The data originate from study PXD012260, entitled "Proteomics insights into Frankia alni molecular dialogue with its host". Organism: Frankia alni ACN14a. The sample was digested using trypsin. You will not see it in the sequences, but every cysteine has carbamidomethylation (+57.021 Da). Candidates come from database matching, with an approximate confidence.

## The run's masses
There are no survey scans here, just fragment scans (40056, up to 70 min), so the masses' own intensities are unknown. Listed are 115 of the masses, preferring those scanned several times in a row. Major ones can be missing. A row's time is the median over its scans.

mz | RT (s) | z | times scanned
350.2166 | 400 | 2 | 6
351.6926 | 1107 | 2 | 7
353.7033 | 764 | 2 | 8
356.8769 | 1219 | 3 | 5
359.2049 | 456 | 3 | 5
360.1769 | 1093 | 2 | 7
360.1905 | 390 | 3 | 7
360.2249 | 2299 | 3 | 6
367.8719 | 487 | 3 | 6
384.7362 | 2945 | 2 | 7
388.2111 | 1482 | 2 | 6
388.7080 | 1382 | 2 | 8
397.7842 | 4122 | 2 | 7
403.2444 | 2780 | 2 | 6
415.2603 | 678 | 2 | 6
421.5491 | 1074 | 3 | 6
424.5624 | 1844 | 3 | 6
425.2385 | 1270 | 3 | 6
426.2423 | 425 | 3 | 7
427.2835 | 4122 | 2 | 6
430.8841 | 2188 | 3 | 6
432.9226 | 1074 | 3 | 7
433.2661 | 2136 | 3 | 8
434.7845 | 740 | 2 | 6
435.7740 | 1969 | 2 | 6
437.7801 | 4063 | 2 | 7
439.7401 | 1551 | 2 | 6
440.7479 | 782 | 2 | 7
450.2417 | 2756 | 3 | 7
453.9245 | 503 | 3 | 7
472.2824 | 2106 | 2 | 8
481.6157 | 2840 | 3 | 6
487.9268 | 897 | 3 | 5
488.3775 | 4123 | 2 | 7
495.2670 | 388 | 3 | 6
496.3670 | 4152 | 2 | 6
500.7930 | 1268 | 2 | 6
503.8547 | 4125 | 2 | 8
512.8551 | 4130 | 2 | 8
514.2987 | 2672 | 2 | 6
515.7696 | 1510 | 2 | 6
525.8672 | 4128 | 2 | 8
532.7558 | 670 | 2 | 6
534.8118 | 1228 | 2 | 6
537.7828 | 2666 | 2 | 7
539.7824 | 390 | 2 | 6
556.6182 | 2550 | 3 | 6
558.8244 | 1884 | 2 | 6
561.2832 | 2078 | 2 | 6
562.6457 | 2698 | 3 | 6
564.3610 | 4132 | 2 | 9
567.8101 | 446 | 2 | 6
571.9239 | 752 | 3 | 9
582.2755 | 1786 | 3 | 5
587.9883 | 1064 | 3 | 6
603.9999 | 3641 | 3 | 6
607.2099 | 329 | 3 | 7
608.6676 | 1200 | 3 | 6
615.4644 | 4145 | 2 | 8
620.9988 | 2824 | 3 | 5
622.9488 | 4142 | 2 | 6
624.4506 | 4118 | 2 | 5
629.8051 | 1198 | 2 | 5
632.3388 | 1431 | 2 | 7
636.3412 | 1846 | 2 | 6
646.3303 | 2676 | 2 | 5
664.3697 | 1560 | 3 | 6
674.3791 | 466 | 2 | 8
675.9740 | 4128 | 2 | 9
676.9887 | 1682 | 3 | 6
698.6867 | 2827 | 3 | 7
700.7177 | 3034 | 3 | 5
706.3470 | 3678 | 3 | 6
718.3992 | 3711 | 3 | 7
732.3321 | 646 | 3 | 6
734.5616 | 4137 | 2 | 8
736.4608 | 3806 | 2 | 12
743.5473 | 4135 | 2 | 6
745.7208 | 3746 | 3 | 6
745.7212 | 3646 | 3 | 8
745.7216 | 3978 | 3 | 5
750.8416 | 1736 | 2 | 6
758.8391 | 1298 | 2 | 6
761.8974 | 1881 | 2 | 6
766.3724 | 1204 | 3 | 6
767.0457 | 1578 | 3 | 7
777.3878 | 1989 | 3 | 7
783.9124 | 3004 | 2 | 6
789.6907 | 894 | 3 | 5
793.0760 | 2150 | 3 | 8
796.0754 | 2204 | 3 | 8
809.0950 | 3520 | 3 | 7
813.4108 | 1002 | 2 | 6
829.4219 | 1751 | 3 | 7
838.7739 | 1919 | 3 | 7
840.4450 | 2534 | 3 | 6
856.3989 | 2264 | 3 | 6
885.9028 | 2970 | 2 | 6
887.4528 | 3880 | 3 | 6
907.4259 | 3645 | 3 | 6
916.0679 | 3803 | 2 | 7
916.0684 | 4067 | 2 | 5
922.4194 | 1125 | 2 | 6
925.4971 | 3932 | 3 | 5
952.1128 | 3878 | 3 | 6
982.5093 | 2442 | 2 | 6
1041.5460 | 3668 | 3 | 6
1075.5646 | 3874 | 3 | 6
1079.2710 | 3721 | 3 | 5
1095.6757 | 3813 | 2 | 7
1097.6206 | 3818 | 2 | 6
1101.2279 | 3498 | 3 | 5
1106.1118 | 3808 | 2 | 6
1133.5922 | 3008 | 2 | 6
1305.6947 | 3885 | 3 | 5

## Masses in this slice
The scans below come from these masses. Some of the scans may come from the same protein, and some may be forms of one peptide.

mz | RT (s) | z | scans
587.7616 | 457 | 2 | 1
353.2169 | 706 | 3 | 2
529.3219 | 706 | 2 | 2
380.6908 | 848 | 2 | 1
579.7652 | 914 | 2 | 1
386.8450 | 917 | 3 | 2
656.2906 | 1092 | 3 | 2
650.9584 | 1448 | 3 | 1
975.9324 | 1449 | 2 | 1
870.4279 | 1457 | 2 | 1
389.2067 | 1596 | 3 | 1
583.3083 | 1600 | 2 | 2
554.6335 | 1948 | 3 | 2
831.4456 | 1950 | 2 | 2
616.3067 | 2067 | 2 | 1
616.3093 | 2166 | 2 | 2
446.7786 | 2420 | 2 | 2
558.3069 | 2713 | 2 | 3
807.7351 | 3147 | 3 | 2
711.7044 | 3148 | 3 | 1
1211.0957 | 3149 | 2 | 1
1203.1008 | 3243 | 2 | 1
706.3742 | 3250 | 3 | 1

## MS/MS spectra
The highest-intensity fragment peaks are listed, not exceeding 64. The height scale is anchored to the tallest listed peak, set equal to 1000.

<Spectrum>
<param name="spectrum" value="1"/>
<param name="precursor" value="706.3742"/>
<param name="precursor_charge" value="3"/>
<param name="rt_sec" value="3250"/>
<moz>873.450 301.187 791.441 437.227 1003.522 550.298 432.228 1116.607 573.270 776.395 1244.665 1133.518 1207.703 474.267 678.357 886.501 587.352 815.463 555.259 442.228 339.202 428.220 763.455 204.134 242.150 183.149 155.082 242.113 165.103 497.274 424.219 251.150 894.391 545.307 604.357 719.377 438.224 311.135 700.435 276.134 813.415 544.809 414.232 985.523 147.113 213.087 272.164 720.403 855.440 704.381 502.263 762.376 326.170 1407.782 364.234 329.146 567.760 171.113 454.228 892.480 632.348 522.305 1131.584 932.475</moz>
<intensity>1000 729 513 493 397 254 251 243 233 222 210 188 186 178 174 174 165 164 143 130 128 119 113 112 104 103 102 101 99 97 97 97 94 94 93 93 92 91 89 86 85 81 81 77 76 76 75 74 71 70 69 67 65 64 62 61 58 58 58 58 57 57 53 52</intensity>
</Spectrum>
Potential peptides: {"AGLGEIHLPDLQPGSSIMPGK": 0.99}
Interpreted peaks:
* 147.113 = y1
* 155.082 = PG internal
* 171.113 = GL internal
* 204.134 = y2
* 213.087 = PD internal
* 242.113 = PGS internal
* 242.150 = b3
* 251.150 = IH internal
* 301.187 = y3
* 326.170 = LPD internal
* 329.146 = PGSS internal
* 339.202 = LQP internal
* 364.234 = IHL internal
* 432.228 = y4
* 437.227 = y9²⁺
* 442.228 = PGSSI internal
* 454.228 = PDLQ internal
* 502.263 = b10²⁺
* 545.307 = y5
* 573.270 = PGSSIM internal
* 632.348 = y6
* 678.357 = b7
* 719.377 = y7
* 776.395 = y8
* 791.441 = b8
* 855.440 = y9-H2O
* 873.450 = y9
* 1003.522 = b10
* 1116.607 = b11
* 1244.665 = b12

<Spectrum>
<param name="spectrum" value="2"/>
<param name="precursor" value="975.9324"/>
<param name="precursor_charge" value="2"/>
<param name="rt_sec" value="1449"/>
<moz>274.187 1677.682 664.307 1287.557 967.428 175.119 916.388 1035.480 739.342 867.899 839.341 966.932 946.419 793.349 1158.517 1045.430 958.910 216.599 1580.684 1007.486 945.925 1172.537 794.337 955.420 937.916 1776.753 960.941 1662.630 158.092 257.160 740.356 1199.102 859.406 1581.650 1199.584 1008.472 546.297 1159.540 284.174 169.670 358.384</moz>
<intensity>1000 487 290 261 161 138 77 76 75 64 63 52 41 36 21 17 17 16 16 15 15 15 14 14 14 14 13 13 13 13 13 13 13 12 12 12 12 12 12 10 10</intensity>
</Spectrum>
Potential peptides: {"SEQEYRIEHDSMGDVR": 0.99}
Interpreted peaks:
* 158.092 = y1-NH3
* 175.119 = y1
* 257.160 = y2-NH3
* 274.187 = y2
* 664.307 = y6
* 739.342 = y12²⁺
* 793.349 = b6
* 839.341 = b14²⁺
* 867.899 = y14²⁺
* 916.388 = y8
* 966.932 = precursor-H2O²⁺
* 967.428 = precursor-NH3²⁺
* 1035.480 = b8
* 1045.430 = y9
* 1158.517 = y10
* 1172.537 = b9
* 1287.557 = b10
* 1677.682 = b14
* 1776.753 = b15

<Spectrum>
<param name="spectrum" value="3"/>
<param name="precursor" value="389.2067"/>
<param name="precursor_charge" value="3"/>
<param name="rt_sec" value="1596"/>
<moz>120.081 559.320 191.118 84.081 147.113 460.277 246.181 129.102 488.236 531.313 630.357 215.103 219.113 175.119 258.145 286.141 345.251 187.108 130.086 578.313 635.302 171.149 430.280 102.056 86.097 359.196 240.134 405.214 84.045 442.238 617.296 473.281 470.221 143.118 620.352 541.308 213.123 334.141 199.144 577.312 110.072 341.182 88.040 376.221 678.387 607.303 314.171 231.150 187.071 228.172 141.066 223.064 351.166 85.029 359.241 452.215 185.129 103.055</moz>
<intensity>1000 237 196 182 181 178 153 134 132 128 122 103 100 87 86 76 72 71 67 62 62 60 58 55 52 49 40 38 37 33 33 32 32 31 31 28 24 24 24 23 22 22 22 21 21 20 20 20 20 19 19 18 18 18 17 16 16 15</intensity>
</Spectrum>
Potential peptides: {"KETEFADVVK": 0.99}
Interpreted peaks:
* 84.045 = imm. E-H2O
* 84.081 = imm. K-NH3
* 88.040 = imm. D
* 102.056 = imm. E
* 120.081 = imm. F
* 129.102 = y1-H2O
* 130.086 = y1-NH3
* 147.113 = y1
* 171.149 = VV-CO internal
* 187.071 = AD internal
* 187.108 = DV-CO internal
* 199.144 = VV internal
* 215.103 = DV internal
* 228.172 = y2-H2O
* 240.134 = b2-H2O
* 246.181 = y2
* 258.145 = b2
* 286.141 = ADV internal
* 314.171 = DVV internal
* 334.141 = FAD internal
* 341.182 = b3-H2O
* 345.251 = y3
* 359.196 = b3
* 460.277 = y4
* 470.221 = b4-H2O
* 488.236 = b4
* 531.313 = y5
* 617.296 = b5-H2O
* 635.302 = b5
* 678.387 = y6
Apparently also in the isolation window: FAEAALR, charge 2, m/z 389.22; its peaks: y1 175.119, b2 219.113, y3 359.241, y4 430.280, y5 559.320, y6 630.357

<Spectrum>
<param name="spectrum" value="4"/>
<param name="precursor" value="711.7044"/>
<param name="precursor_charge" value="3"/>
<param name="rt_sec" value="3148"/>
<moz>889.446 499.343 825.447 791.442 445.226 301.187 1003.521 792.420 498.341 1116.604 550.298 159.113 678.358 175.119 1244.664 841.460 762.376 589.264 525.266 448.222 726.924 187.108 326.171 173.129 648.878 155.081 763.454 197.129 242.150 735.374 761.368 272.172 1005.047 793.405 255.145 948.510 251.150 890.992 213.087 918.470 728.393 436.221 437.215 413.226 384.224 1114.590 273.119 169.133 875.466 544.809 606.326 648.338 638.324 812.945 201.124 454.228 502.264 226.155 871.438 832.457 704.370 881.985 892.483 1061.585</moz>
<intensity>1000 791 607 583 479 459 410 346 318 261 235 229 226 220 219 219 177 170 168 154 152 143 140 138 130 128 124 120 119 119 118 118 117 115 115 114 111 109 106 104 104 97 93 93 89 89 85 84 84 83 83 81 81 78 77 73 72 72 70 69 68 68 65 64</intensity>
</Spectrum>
Against scan 1, the neutral mass is about 15.99 Da heavier. The peaks in common include that scan's b3, b7, b8, b10, b10²⁺, b11, b12 and y3. Moved by the same mass, divided by the ion's charge: that scan's y4 to 448.222, y6 to 648.338, y7 to 735.374, y9 to 889.446, y9²⁺ to 445.226.
Potential peptides: {"AGLGEIHLPDLQPGSSIM[Oxidation]PGK": 0.99}
Interpreted peaks:
* 187.108 = y2-NH3
* 242.150 = b3
* 301.187 = y3
* 326.171 = LPD internal
* 384.224 = y4-CH4SO
* 413.226 = y9-CH4SO²⁺
* 436.221 = y9-H2O²⁺
* 437.215 = GEIH internal
* 445.226 = y9²⁺
* 448.222 = y4
* 454.228 = PDLQ internal
* 502.264 = b10²⁺
* 589.264 = PGSSIM[Oxidation] internal
* 648.338 = y6
* 678.358 = b7
* 728.393 = y8-CH4SO
* 735.374 = y7
* 791.442 = b8
* 825.447 = y9-CH4SO
* 871.438 = y9-H2O
* 889.446 = y9
* 1003.521 = b10
* 1116.604 = b11
* 1244.664 = b12

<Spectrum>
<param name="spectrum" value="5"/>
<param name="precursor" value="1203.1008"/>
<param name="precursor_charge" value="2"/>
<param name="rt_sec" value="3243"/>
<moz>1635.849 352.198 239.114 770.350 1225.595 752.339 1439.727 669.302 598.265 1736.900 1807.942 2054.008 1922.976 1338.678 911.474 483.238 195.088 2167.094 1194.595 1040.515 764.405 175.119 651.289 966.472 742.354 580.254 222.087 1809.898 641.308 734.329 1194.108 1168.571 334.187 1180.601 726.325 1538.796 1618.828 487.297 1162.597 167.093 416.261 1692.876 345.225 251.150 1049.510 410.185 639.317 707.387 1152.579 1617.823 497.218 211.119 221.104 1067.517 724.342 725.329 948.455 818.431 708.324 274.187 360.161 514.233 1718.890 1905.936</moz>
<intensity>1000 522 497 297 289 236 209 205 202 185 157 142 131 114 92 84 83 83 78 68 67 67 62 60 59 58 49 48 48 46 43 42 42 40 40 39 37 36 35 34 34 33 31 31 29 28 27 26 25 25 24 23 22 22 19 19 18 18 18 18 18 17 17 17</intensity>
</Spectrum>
Potential peptides: {"THLMDATPVTLGQEFGGYAAAVR": 0.99}
Interpreted peaks:
* 175.119 = y1
* 211.119 = a2
* 221.104 = b2-H2O
* 239.114 = b2
* 251.150 = HL internal
* 274.187 = y2
* 334.187 = b3-H2O
* 345.225 = y3
* 352.198 = b3
* 360.161 = LMD internal
* 416.261 = y4
* 483.238 = b4
* 487.297 = y5
* 497.218 = HLMD internal
* 580.254 = b5-H2O
* 598.265 = b5
* 641.308 = a6
* 651.289 = b6-H2O
* 669.302 = b6
* 707.387 = y7
* 742.354 = a7
* 752.339 = b7-H2O
* 764.405 = y8
* 770.350 = b7
* 818.431 = y16²⁺
* 911.474 = y9
* 948.455 = b9-H2O
* 966.472 = b9
* 1040.515 = y10
* 1049.510 = b10-H2O
* 1067.517 = b10
* 1152.579 = y22²⁺
* 1162.597 = b11-H2O
* 1168.571 = y11
* 1180.601 = b11
* 1194.595 = precursor-NH3²⁺
* 1225.595 = y12
* 1338.678 = y13
* 1439.727 = y14
* 1538.796 = y15
* 1618.828 = y16-NH3
* 1635.849 = y16
* 1718.890 = y17-H2O
* 1736.900 = y17
* 1807.942 = y18
* 1905.936 = y19-NH3
* 1922.976 = y19
* 2054.008 = y20
* 2167.094 = y21

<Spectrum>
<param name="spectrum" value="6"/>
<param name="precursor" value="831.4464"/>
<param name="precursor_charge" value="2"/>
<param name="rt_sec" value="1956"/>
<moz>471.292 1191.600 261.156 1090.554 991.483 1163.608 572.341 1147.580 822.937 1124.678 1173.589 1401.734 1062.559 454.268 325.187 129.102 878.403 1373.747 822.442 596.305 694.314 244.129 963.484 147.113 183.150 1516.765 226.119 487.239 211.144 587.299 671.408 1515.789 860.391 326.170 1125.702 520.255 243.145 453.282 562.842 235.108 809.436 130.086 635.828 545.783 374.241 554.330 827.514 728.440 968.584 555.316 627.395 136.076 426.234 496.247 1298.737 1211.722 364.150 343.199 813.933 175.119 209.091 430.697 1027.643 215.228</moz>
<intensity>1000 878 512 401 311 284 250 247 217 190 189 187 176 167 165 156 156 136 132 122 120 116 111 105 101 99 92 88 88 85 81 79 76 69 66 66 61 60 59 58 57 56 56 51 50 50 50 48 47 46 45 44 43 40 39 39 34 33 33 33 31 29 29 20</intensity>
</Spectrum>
Potential peptides: {"RYAESSPSIVTPLNK": 0.99}
Interpreted peaks:
* 129.102 = y1-H2O
* 130.086 = y1-NH3
* 136.076 = imm. Y
* 147.113 = y1
* 183.150 = PL-CO internal
* 211.144 = PL internal
* 235.108 = YA internal
* 243.145 = y2-H2O
* 244.129 = y2-NH3
* 261.156 = y2
* 325.187 = PLN internal
* 364.150 = YAE internal
* 374.241 = y3
* 426.234 = TPLN internal
* 430.697 = b8-H2O²⁺
* 453.282 = y4-H2O
* 454.268 = y4-NH3
* 471.292 = y4
* 487.239 = b9-H2O²⁺
* 496.247 = b9²⁺
* 520.255 = b4
* 545.783 = b10²⁺
* 554.330 = y5-H2O
* 555.316 = y5-NH3
* 572.341 = y5
* 587.299 = b11-H2O²⁺
* 596.305 = b11²⁺
* 635.828 = b12-H2O²⁺
* 671.408 = y6
* 694.314 = b6
* 822.442 = precursor-H2O²⁺
* 822.937 = precursor-NH3²⁺
* 860.391 = b8-H2O
* 878.403 = b8
* 968.584 = y9
* 991.483 = b9
* 1062.559 = a10
* 1090.554 = b10
* 1163.608 = a11
* 1173.589 = b11-H2O
* 1191.600 = b11
* 1373.747 = a13
* 1401.734 = b13
* 1515.789 = b14

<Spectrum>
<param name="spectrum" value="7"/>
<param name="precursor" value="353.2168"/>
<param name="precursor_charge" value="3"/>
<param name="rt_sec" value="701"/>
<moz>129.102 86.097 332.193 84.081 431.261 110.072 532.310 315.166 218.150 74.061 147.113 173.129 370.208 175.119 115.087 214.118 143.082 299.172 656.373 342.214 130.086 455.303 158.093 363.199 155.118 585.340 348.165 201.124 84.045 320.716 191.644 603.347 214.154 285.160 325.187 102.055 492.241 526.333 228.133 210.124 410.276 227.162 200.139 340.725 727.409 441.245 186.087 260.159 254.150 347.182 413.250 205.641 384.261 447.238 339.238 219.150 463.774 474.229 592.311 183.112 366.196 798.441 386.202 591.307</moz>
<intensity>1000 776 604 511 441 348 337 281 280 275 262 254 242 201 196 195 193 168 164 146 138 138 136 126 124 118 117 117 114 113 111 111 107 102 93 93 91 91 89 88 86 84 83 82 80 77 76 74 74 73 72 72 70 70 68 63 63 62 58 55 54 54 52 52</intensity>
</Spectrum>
Potential peptides: {"IKAAAATVNAK": 0.99}
Interpreted peaks:
* 74.061 = y1²⁺
* 84.081 = imm. K-NH3
* 86.097 = imm. L/I
* 115.087 = AA-CO internal
* 129.102 = y1-H2O
* 130.086 = y1-NH3
* 143.082 = AA internal
* 147.113 = y1
* 158.093 = NA-CO internal
* 186.087 = NA internal
* 200.139 = y2-H2O
* 201.124 = y2-NH3
* 214.118 = VN internal
* 218.150 = y2
* 219.150 = b5-H2O²⁺
* 315.166 = y3-NH3
* 332.193 = y3
* 342.214 = KAAA internal
* 384.261 = b4
* 386.202 = ATVN internal
* 413.250 = y4-H2O
* 431.261 = y4
* 455.303 = b5
* 463.774 = y10-H2O²⁺
* 526.333 = b6
* 532.310 = y5
* 585.340 = y6-H2O
* 603.347 = y6
* 656.373 = y7-H2O
* 727.409 = y8-H2O
* 798.441 = y9-H2O

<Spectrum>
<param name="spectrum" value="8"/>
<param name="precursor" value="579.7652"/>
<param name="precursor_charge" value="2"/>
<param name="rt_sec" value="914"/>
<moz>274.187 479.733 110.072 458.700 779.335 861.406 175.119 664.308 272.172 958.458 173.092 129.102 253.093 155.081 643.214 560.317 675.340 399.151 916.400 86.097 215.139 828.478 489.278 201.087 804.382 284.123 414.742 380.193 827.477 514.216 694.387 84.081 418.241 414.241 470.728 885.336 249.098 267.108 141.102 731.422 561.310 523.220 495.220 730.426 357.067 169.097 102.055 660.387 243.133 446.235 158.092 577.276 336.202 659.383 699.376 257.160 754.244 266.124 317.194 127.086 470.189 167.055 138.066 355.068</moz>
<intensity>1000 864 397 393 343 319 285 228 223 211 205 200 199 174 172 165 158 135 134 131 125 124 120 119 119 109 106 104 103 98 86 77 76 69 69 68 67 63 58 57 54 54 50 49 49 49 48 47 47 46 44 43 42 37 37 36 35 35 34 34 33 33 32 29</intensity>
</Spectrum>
Relative to scan 2, the neutral mass is about 792.33 Da lighter. Recurring here: scan 2's y1, y2, y6 and y8. Shifted by that mass: scan 2's b9 to 380.193 (b3 here), b10 to 495.220 (b4 here), b14 to 885.336 (b8 here).
Potential peptides: {"IEHDSMGDVR": 0.99}
Interpreted peaks:
* 86.097 = imm. L/I
* 102.055 = imm. E
* 110.072 = imm. H
* 158.092 = y1-NH3
* 175.119 = y1
* 215.139 = a2
* 243.133 = b2
* 249.098 = EH-H2O internal
* 253.093 = HD internal
* 257.160 = y2-NH3
* 267.108 = EH internal
* 274.187 = y2
* 380.193 = b3
* 446.235 = y4
* 458.700 = y8²⁺
* 495.220 = b4
* 514.216 = y9-H2O²⁺
* 523.220 = y9²⁺
* 577.276 = y5
* 664.308 = y6
* 779.335 = y7
* 885.336 = b8
* 916.400 = y8

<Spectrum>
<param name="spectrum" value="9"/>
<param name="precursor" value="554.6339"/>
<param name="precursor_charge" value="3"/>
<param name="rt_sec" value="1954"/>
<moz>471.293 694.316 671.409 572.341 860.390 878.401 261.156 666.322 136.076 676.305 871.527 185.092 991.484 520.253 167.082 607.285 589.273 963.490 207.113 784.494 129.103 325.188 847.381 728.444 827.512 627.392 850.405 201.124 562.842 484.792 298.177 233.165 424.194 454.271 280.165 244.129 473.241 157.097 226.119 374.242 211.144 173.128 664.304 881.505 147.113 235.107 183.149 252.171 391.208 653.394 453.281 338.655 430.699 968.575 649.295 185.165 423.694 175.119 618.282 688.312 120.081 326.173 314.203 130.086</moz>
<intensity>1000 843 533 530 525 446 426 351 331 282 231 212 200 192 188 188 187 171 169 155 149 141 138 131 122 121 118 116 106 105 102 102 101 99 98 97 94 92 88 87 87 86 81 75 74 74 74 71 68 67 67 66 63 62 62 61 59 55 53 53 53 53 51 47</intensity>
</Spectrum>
The same neutral mass as scan 6, in a different charge state and at about the same time. Recurring here: that scan's b9, y1, y2, y3, y4, y5, y6 and y9.
Potential peptides: {"RYAESSPSIVTPLNK": 0.99}
Interpreted peaks:
* 129.103 = y1-H2O
* 130.086 = y1-NH3
* 136.076 = imm. Y
* 147.113 = y1
* 157.097 = SP-CO internal
* 167.082 = SP-H2O internal
* 173.128 = SI-CO internal
* 183.149 = PL-CO internal
* 185.092 = SP internal
* 201.124 = SI internal
* 207.113 = YA-CO internal
* 211.144 = PL internal
* 235.107 = YA internal
* 244.129 = y2-NH3
* 261.156 = y2
* 280.165 = PSI-H2O internal
* 298.177 = PSI internal
* 325.188 = PLN internal
* 338.655 = b6-H2O²⁺
* 374.242 = y3
* 391.208 = b3
* 430.699 = b8-H2O²⁺
* 453.281 = y4-H2O
* 454.271 = y4-NH3
* 471.293 = y4
* 484.792 = y9²⁺
* 520.253 = b4
* 572.341 = y5
* 589.273 = b5-H2O
* 607.285 = b5
* 653.394 = y6-H2O
* 666.322 = a6
* 671.409 = y6
* 676.305 = b6-H2O
* 694.316 = b6
* 784.494 = y7
* 850.405 = a8
* 860.390 = b8-H2O
* 871.527 = y8
* 878.401 = b8
* 963.490 = a9
* 968.575 = y9
* 991.484 = b9

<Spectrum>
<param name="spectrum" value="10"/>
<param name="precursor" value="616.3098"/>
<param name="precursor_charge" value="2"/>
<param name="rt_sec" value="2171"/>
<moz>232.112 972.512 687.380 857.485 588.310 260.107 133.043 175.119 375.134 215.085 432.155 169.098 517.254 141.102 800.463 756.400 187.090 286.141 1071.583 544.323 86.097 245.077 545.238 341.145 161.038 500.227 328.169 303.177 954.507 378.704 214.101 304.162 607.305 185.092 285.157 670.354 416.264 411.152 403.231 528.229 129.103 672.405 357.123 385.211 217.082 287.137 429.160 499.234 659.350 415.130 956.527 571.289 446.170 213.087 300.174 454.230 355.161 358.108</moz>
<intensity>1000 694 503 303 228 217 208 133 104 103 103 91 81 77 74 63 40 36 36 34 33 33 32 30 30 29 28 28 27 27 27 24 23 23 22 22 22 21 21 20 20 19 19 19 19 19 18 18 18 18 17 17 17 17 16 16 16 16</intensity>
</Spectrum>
Potential peptides: {"CVDGIVANVER": 0.99}
Interpreted peaks:
* 86.097 = imm. L/I
* 133.043 = a1
* 175.119 = y1
* 232.112 = a2
* 260.107 = b2
* 285.157 = VAN internal
* 286.141 = DGI internal
* 287.137 = y2-NH3
* 304.162 = y2
* 357.123 = b3-H2O
* 375.134 = b3
* 385.211 = VDGI internal
* 403.231 = y3
* 432.155 = b4
* 545.238 = b5
* 571.289 = y5-NH3
* 588.310 = y5
* 607.305 = precursor-H2O²⁺
* 670.354 = y6-NH3
* 687.380 = y6
* 800.463 = y7
* 857.485 = y8
* 954.507 = y9-H2O
* 972.512 = y9
* 1071.583 = y10
Apparently also in the isolation window: DETTVVEGSGDPDQIAGR, charge 3, m/z 615.95; its peaks: b2 245.077, y3 303.177, y4 416.264, y5 544.323, y6 659.350, y7 756.400

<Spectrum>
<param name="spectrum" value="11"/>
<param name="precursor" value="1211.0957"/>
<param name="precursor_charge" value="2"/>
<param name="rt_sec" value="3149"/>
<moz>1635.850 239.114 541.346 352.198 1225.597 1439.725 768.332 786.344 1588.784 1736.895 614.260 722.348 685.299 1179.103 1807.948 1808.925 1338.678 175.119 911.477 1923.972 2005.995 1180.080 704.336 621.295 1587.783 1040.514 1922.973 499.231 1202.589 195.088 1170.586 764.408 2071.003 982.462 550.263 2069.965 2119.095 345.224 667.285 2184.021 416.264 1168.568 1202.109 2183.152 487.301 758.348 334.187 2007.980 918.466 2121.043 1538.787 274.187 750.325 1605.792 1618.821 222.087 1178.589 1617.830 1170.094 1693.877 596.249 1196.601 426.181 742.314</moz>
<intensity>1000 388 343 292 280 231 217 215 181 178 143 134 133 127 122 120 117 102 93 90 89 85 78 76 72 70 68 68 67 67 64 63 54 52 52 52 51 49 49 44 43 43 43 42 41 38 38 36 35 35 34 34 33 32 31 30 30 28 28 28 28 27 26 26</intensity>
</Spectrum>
Relative to scan 5, the neutral mass is about 15.99 Da heavier. Shared peaks include scan 5's y12, y13, y14, y15, y16, y17, y18 and y19. Shifted by that mass: scan 5's b4 to 499.231, b5 to 614.260, b6 to 685.299, b7 to 786.344, b9 to 982.462.
Potential peptides: {"THLM[Oxidation]DATPVTLGQEFGGYAAAVR": 0.99}
Interpreted peaks:
* 175.119 = y1
* 239.114 = b2
* 274.187 = y2
* 334.187 = b3-H2O
* 345.224 = y3
* 352.198 = b3
* 416.264 = y4
* 487.301 = y5
* 499.231 = b4
* 550.263 = b5-CH4SO
* 596.249 = b5-H2O
* 614.260 = b5
* 621.295 = b6-CH4SO
* 667.285 = b6-H2O
* 685.299 = b6
* 722.348 = b7-CH4SO
* 758.348 = a7
* 764.408 = y8
* 768.332 = b7-H2O
* 786.344 = b7
* 911.477 = y9
* 918.466 = b9-CH4SO
* 982.462 = b9
* 1040.514 = y10
* 1168.568 = y11
* 1178.589 = b11-H2O
* 1179.103 = precursor-CH4SO²⁺
* 1196.601 = b11
* 1202.589 = precursor-NH3²⁺
* 1225.597 = y12
* 1338.678 = y13
* 1439.725 = y14
* 1538.787 = y15
* 1617.830 = y16-H2O
* 1618.821 = y16-NH3
* 1635.850 = y16
* 1736.895 = y17
* 1807.948 = y18
* 1922.973 = y19
* 1923.972 = y19 isotope
* 2005.995 = y20-CH4SO
* 2119.095 = y21-CH4SO

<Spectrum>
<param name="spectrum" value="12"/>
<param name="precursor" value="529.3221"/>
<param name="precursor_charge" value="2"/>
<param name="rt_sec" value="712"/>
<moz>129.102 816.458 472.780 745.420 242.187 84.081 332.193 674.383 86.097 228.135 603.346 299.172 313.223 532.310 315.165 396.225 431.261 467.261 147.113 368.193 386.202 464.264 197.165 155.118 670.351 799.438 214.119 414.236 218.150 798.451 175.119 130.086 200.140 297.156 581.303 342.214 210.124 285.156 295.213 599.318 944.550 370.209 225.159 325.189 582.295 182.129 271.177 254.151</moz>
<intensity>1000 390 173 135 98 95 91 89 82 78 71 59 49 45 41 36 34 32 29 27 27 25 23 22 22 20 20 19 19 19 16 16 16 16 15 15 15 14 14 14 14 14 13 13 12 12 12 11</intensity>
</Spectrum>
Same neutral mass as scan 7, in a different charge state and at about the same time. Recurring here: scan 7's y1, y2, y3, y4, y5 and y6.
Potential peptides: {"IKAAAATVNAK": 0.99}
Interpreted peaks:
* 84.081 = imm. K-NH3
* 86.097 = imm. L/I
* 129.102 = y1-H2O
* 130.086 = y1-NH3
* 147.113 = y1
* 200.140 = y2-H2O
* 214.119 = VN internal
* 218.150 = y2
* 225.159 = b2-NH3
* 242.187 = b2
* 271.177 = KAA internal
* 285.156 = VNA internal
* 295.213 = b3-H2O
* 313.223 = b3
* 315.165 = y3-NH3
* 332.193 = y3
* 342.214 = KAAA internal
* 386.202 = ATVN internal
* 414.236 = y4-NH3
* 431.261 = y4
* 464.264 = y10-NH3²⁺
* 472.780 = y10²⁺
* 532.310 = y5
* 603.346 = y6
* 674.383 = y7
* 745.420 = y8
* 798.451 = y9-H2O
* 799.438 = y9-NH3
* 816.458 = y9
* 944.550 = y10

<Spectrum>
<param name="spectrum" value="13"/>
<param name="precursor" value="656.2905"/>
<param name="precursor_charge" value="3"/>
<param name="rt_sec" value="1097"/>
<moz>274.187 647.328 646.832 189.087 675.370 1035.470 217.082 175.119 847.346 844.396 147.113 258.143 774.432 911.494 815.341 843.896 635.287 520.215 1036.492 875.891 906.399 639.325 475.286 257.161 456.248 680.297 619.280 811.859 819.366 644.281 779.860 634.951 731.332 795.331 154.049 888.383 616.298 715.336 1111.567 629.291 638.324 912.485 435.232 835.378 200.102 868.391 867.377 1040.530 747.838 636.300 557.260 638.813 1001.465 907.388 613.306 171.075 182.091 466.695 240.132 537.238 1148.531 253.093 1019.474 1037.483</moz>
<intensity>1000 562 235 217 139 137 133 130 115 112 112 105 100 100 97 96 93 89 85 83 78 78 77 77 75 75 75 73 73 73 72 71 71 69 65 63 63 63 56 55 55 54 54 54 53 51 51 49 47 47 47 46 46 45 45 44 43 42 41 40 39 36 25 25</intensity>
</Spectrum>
Compared with scan 2, the neutral mass is about 16.00 Da heavier. Recurring here: scan 2's b8, y1 and y2. Moved by the same mass, divided by the ion's charge: that scan's b14²⁺ to 847.346, y6 to 680.297, y14²⁺ to 875.891.
Potential peptides: {"SEQEYRIEHDSM[Oxidation]GDVR": 0.90}
Interpreted peaks:
* 175.119 = y1
* 189.087 = a2
* 217.082 = b2
* 257.161 = y2-NH3
* 274.187 = y2
* 466.695 = y8²⁺
* 616.298 = y6-CH4SO
* 634.951 = precursor-CH4SO³⁺
* 635.287 = b10-H2O²⁺
* 644.281 = b10²⁺
* 680.297 = y6
* 731.332 = y7-CH4SO
* 779.860 = y13-CH4SO²⁺
* 795.331 = y7
* 811.859 = y13²⁺
* 843.896 = y14-CH4SO²⁺
* 844.396 = y14-CH4SO²⁺ isotope
* 847.346 = b14²⁺
* 867.377 = y14-NH3²⁺
* 868.391 = y8-CH4SO
* 875.891 = y14²⁺
* 1035.470 = b8

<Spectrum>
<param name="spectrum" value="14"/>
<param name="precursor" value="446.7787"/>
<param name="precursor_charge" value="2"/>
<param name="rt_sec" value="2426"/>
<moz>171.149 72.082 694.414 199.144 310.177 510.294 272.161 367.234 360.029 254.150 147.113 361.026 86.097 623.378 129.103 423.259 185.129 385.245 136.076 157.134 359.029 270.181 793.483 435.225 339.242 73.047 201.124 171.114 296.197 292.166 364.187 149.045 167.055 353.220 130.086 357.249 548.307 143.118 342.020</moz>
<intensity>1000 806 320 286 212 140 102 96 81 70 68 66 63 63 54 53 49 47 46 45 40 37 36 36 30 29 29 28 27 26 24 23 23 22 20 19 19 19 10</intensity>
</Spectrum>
Potential peptides: {"VVAISLYK": 0.99}
Interpreted peaks:
* 72.082 = imm. V
* 86.097 = imm. L/I
* 129.103 = y1-H2O
* 130.086 = y1-NH3
* 136.076 = imm. Y
* 143.118 = VA-CO internal
* 147.113 = y1
* 157.134 = AI-CO internal
* 171.114 = VA internal
* 171.149 = a2
* 185.129 = AI internal
* 199.144 = b2
* 201.124 = IS internal
* 254.150 = AIS-H2O internal
* 270.181 = b3
* 272.161 = AIS internal
* 292.166 = y2-H2O
* 310.177 = y2
* 364.187 = SLY internal
* 385.245 = AISL internal
* 423.259 = y3
* 510.294 = y4
* 623.378 = y5
* 694.414 = y6
* 793.483 = y7

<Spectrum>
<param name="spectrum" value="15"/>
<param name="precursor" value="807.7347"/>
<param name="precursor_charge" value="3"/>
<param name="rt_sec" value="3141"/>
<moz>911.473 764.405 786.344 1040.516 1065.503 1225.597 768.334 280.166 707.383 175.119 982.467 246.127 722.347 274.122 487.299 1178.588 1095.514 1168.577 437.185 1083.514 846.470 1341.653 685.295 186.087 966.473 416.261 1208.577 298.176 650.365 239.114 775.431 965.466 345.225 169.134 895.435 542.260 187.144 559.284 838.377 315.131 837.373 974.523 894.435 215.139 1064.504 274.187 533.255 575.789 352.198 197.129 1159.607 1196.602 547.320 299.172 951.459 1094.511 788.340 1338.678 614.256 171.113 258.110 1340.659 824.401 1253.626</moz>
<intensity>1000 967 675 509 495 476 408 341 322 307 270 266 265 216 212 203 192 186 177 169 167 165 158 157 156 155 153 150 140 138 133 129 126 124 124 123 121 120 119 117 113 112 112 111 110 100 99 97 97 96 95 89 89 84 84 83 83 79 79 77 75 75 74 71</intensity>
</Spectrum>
The same neutral mass as scan 11, in a different charge state and at about the same time. Shared peaks include scan 11's y4, y5, y8, y9, y10, y11, y12 and y13.
Potential peptides: {"THLM[Oxidation]DATPVTLGQEFGGYAAAVR": 0.99}
Interpreted peaks:
* 169.134 = PV-CO internal
* 171.113 = LG internal
* 175.119 = y1
* 186.087 = GQ internal
* 187.144 = TL-CO internal
* 197.129 = PV internal
* 215.139 = TL internal
* 239.114 = b2
* 258.110 = QE internal
* 274.187 = y2
* 280.166 = TPV-H2O internal
* 298.176 = TPV internal
* 299.172 = LGQ internal
* 315.131 = GQE internal
* 345.225 = y3
* 352.198 = b3
* 416.261 = y4
* 487.299 = y5
* 533.255 = b10-H2O²⁺
* 542.260 = b10²⁺
* 575.789 = y11-H2O²⁺
* 614.256 = b5
* 650.365 = y6
* 685.295 = b6
* 707.383 = y7
* 722.347 = b7-CH4SO
* 764.405 = y8
* 768.334 = b7-H2O
* 786.344 = b7
* 911.473 = y9
* 982.467 = b9
* 1040.516 = y10
* 1065.503 = b10-H2O
* 1083.514 = b10
* 1168.577 = y11
* 1178.588 = b11-H2O
* 1196.602 = b11
* 1208.577 = y12-NH3
* 1225.597 = y12
* 1253.626 = b12
* 1338.678 = y13

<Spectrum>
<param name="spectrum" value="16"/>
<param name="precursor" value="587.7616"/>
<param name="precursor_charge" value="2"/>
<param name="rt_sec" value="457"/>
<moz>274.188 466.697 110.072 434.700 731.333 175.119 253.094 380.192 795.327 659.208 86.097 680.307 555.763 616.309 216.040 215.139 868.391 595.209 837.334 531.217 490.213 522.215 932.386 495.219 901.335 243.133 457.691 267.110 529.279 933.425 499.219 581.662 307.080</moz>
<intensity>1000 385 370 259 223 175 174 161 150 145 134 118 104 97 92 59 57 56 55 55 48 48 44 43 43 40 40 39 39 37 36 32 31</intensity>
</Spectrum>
Compared with scan 8, the neutral mass is about 15.99 Da heavier. Shared peaks include scan 8's b2, b3, b4, y1 and y2. Shifted by that mass, divided by the ion's charge: scan 8's b8 to 901.335, y6 to 680.307, y7 to 795.327, y8 to 932.386, y8²⁺ to 466.697.
Potential peptides: {"IEHDSM[Oxidation]GDVR": 0.99}
Interpreted peaks:
* 86.097 = imm. L/I
* 110.072 = imm. H
* 175.119 = y1
* 215.139 = a2
* 243.133 = b2
* 253.094 = HD internal
* 267.110 = EH internal
* 274.188 = y2
* 380.192 = b3
* 434.700 = y8-CH4SO²⁺
* 457.691 = y8-H2O²⁺
* 466.697 = y8²⁺
* 495.219 = b4
* 499.219 = y9-CH4SO²⁺
* 522.215 = y9-H2O²⁺
* 531.217 = y9²⁺
* 555.763 = precursor-CH4SO²⁺
* 680.307 = y6
* 731.333 = y7-CH4SO
* 795.327 = y7
* 837.334 = b8-CH4SO
* 868.391 = y8-CH4SO
* 901.335 = b8
* 932.386 = y8

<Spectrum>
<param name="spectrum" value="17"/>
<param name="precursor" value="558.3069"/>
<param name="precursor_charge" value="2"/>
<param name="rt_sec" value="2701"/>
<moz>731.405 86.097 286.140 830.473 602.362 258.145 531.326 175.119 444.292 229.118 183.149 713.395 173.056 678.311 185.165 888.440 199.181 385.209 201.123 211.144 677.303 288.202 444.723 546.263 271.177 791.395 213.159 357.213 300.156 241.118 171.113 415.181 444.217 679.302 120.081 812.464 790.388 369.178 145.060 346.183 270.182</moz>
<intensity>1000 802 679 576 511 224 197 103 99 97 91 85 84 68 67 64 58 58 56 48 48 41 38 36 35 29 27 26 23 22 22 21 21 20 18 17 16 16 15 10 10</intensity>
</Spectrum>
Potential peptides: {"DGLVEASGVLR": 0.99}
Interpreted peaks:
* 86.097 = imm. L/I
* 145.060 = a2
* 171.113 = GL internal
* 173.056 = b2
* 175.119 = y1
* 185.165 = LV-CO internal
* 201.123 = VE-CO internal
* 213.159 = LV internal
* 229.118 = VE internal
* 258.145 = a3
* 270.182 = GLV internal
* 271.177 = y2-NH3
* 286.140 = b3
* 288.202 = y2
* 300.156 = VEA internal
* 357.213 = a4
* 385.209 = b4
* 444.292 = y4
* 531.326 = y5
* 602.362 = y6
* 713.395 = y7-H2O
* 731.405 = y7
* 812.464 = y8-H2O
* 830.473 = y8

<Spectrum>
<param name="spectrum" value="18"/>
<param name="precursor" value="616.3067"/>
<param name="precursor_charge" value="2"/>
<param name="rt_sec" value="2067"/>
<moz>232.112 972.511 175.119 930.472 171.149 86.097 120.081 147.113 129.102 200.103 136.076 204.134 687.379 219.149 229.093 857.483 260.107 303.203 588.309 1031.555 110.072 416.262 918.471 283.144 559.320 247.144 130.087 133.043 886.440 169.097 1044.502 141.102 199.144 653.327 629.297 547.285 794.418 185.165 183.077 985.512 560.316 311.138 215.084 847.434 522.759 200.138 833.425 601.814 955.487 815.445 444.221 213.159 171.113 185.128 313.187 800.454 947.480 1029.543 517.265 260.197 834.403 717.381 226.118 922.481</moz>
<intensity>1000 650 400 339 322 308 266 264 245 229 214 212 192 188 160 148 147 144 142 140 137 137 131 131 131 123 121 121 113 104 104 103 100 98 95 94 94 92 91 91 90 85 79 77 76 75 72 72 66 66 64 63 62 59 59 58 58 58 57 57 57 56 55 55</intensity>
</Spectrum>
Same precursor as scan 10, but 2 min earlier. Shared peaks include scan 10's b2, y1, y5, y6, y8 and y9.
Potential peptides: {"CVDGIVANVER": 0.99}
Interpreted peaks:
* 86.097 = imm. L/I
* 133.043 = a1
* 175.119 = y1
* 232.112 = a2
* 260.107 = b2
* 588.309 = y5
* 687.379 = y6
* 857.483 = y8
* 955.487 = y9-NH3
* 972.511 = y9

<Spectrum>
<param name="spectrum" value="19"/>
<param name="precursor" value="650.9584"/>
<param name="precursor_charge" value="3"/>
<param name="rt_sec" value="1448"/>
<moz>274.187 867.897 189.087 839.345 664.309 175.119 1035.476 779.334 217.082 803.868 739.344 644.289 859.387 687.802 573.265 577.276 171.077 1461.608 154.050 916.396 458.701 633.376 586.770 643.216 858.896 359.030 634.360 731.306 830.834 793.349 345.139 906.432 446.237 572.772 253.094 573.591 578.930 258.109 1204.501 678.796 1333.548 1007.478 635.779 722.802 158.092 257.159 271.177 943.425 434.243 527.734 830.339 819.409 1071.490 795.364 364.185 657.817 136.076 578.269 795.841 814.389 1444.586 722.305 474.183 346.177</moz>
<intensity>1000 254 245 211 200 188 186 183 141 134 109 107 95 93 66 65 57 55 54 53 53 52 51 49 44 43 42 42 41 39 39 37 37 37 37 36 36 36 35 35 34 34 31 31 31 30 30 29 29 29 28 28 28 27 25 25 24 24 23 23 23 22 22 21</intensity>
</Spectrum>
Same neutral mass as scan 2, in a different charge state and at about the same time. Shared peaks include scan 2's b8, b14²⁺, y1, y2, y6, y8, y12²⁺ and y14²⁺.
Potential peptides: {"SEQEYRIEHDSMGDVR": 0.99}
Interpreted peaks:
* 136.076 = imm. Y
* 158.092 = y1-NH3
* 175.119 = y1
* 189.087 = a2
* 217.082 = b2
* 253.094 = HD internal
* 257.159 = y2-NH3
* 258.109 = EQ internal
* 274.187 = y2
* 345.139 = b3
* 446.237 = y4
* 458.701 = y8²⁺
* 474.183 = b4
* 577.276 = y5
* 578.930 = y14³⁺
* 586.770 = b9²⁺
* 644.289 = b10²⁺
* 657.817 = y11²⁺
* 664.309 = y6
* 678.796 = b11-H2O²⁺
* 687.802 = b11²⁺
* 739.344 = y12²⁺
* 779.334 = y7
* 793.349 = b6
* 803.868 = y13²⁺
* 830.339 = b14-H2O²⁺
* 830.834 = b14-NH3²⁺
* 839.345 = b14²⁺
* 858.896 = y14-H2O²⁺
* 859.387 = y14-NH3²⁺
* 867.897 = y14²⁺
* 906.432 = b7
* 916.396 = y8
* 1007.478 = a8
* 1035.476 = b8

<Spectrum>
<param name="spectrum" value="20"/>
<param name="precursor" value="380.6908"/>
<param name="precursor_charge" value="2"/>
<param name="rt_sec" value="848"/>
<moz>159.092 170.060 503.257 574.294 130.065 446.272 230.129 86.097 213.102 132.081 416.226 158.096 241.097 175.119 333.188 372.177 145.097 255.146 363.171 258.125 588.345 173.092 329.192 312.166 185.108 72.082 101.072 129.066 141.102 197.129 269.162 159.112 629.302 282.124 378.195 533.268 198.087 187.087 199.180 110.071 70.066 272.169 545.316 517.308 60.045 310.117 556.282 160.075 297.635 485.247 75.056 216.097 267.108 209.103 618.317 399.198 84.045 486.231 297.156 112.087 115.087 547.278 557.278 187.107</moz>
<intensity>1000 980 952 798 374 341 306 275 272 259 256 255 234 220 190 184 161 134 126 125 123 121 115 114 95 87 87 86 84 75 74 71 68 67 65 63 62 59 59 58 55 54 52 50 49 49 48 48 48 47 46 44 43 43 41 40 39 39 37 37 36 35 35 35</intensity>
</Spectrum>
Potential peptides: {"WASSGPR": 0.99}
Interpreted peaks:
* 60.045 = imm. S
* 70.066 = imm. P
* 112.087 = imm. R-NH3
* 159.092 = imm. W
* 175.119 = y1
* 230.129 = a2
* 255.146 = y2-NH3
* 258.125 = b2
* 272.169 = y2
* 312.166 = y3-NH3
* 329.192 = y3
* 372.177 = precursor-NH3²⁺
* 399.198 = y4-NH3
* 416.226 = y4
* 485.247 = y5-H2O
* 486.231 = y5-NH3
* 503.257 = y5
* 556.282 = y6-H2O
* 574.294 = y6

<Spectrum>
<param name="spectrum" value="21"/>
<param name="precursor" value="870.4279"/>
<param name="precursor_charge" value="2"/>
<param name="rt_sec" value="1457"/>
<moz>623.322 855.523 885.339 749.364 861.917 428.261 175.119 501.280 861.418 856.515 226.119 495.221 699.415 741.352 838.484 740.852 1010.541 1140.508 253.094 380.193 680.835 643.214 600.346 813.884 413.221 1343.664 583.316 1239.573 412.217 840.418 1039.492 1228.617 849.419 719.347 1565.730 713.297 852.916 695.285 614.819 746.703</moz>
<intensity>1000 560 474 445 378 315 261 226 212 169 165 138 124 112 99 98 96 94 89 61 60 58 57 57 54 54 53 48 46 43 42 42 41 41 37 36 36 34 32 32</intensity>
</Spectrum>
Against scan 8, the neutral mass is about 581.33 Da heavier. Shared peaks include scan 8's b3, b4, b8 and y1. Shifted by that mass, divided by the ion's charge: scan 8's y2 to 855.523 (y8 here), y8²⁺ to 749.364 (y14²⁺ here), y9²⁺ to 813.884 (y15²⁺ here).
Potential peptides: {"IEHDSMGDVRVPASAR": 0.99}
Interpreted peaks:
* 175.119 = y1
* 253.094 = HD internal
* 380.193 = b3
* 428.261 = y8²⁺
* 495.221 = b4
* 501.280 = y5
* 583.316 = y6-NH3
* 600.346 = y6
* 623.322 = y12²⁺
* 680.835 = y13²⁺
* 695.285 = b6-H2O
* 713.297 = b6
* 740.852 = y14-NH3²⁺
* 741.352 = y14-NH3²⁺ isotope
* 749.364 = y14²⁺
* 813.884 = y15²⁺
* 838.484 = y8-NH3
* 855.523 = y8
* 861.418 = precursor-H2O²⁺
* 861.917 = precursor-NH3²⁺
* 885.339 = b8
* 1010.541 = y10-NH3
* 1140.508 = b10
* 1228.617 = y12-NH3
* 1239.573 = b11
* 1565.730 = b15

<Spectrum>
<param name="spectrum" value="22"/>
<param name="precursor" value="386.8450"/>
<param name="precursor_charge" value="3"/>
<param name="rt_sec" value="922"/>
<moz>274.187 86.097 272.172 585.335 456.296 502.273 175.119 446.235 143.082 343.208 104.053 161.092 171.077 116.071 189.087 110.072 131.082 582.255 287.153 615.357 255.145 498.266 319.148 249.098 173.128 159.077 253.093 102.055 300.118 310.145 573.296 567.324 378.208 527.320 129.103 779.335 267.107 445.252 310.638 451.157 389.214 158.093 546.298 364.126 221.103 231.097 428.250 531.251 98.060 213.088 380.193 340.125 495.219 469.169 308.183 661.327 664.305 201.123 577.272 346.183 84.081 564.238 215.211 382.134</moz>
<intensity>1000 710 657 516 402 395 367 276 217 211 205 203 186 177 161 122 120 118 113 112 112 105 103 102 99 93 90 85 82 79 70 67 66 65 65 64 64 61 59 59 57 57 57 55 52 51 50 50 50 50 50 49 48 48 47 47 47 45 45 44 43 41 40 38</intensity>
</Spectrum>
The same neutral mass as scan 8, in a different charge state and at about the same time. Recurring here: scan 8's b3, b4, y1, y2, y4, y5, y6 and y7.
Potential peptides: {"IEHDSMGDVR": 0.99}
Interpreted peaks:
* 86.097 = imm. L/I
* 102.055 = imm. E
* 104.053 = imm. M
* 110.072 = imm. H
* 158.093 = y1-NH3
* 175.119 = y1
* 274.187 = y2
* 340.125 = HDS internal
* 364.126 = EHD-H2O internal
* 380.193 = b3
* 382.134 = EHD internal
* 389.214 = y3
* 446.235 = y4
* 469.169 = EHDS internal
* 495.219 = b4
* 564.238 = b5-H2O
* 577.272 = y5
* 582.255 = b5
* 664.305 = y6
* 779.335 = y7

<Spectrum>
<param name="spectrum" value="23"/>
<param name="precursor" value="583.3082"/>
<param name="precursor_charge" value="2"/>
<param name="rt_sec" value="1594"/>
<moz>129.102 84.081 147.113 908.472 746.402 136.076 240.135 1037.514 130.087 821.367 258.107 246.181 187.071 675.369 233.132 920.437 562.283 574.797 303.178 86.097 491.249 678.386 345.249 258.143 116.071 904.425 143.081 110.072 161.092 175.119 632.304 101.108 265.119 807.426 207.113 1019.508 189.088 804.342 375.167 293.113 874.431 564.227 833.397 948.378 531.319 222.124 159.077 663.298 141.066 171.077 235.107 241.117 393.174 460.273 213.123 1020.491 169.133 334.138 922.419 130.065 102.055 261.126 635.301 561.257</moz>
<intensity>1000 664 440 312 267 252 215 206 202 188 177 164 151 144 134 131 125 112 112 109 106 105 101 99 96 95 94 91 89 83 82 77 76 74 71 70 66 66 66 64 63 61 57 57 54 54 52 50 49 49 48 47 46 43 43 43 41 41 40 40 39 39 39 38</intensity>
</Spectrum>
Same neutral mass as scan 3, in a different charge state and at about the same time. Shared peaks include that scan's b2, b5, y1, y2, y3, y4, y5 and y6.
Potential peptides: {"KETEFADVVK": 0.99}
Interpreted peaks:
* 84.081 = imm. K-NH3
* 101.108 = a1
* 102.055 = imm. E
* 129.102 = y1-H2O
* 130.087 = y1-NH3
* 147.113 = y1
* 240.135 = b2-H2O
* 241.117 = b2-NH3
* 246.181 = y2
* 258.143 = b2
* 334.138 = FAD internal
* 345.249 = y3
* 460.273 = y4
* 531.319 = y5
* 574.797 = precursor-NH3²⁺
* 635.301 = b5
* 678.386 = y6
* 804.342 = b7-NH3
* 807.426 = y7
* 821.367 = b7
* 908.472 = y8
* 920.437 = b8
* 1019.508 = b9
* 1020.491 = y9-NH3
* 1037.514 = y9

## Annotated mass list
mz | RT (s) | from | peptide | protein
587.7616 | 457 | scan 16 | IEHDSM[Oxidation]GDVR | fumC
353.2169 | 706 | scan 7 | IKAAAATVNAK | fumC
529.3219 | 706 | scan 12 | IKAAAATVNAK | fumC
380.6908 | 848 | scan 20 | WASSGPR | fumC
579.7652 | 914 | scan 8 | IEHDSMGDVR | fumC
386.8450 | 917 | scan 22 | IEHDSMGDVR | fumC
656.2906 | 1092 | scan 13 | SEQEYRIEHDSM[Oxidation]GDVR | fumC
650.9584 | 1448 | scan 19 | SEQEYRIEHDSMGDVR | fumC
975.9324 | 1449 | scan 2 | SEQEYRIEHDSMGDVR | fumC
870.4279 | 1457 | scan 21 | IEHDSMGDVRVPASAR | fumC
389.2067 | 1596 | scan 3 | KETEFADVVK | fumC
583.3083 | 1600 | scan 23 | KETEFADVVK | fumC
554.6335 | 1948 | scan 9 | RYAESSPSIVTPLNK | fumC
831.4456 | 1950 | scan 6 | RYAESSPSIVTPLNK | fumC
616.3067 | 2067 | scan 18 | CVDGIVANVER | fumC
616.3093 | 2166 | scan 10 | CVDGIVANVER | fumC
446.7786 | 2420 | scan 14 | VVAISLYK | fumC
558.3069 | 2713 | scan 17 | DGLVEASGVLR | fumC
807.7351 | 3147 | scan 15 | THLM[Oxidation]DATPVTLGQEFGGYAAAVR | fumC
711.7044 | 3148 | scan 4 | AGLGEIHLPDLQPGSSIM[Oxidation]PGK | fumC
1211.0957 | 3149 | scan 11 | THLM[Oxidation]DATPVTLGQEFGGYAAAVR | fumC
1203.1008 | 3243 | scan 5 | THLMDATPVTLGQEFGGYAAAVR | fumC
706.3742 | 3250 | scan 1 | AGLGEIHLPDLQPGSSIMPGK | fumC

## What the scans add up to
- Scans 1, 2, 3, 4, 5, 6, 7, 8, 9, 10, 11, 12, 13, 14, 15, 16, 17, 18, 19, 20, 21, 22 and 23: 12 peptides of Fumarate hydratase class II (fumC, Q0RCP9). These scans cover residues 19-40, 70-80, 187-196, 200-222, 285-303, 310-337, 400-410 and 413-427 of its 480 residues.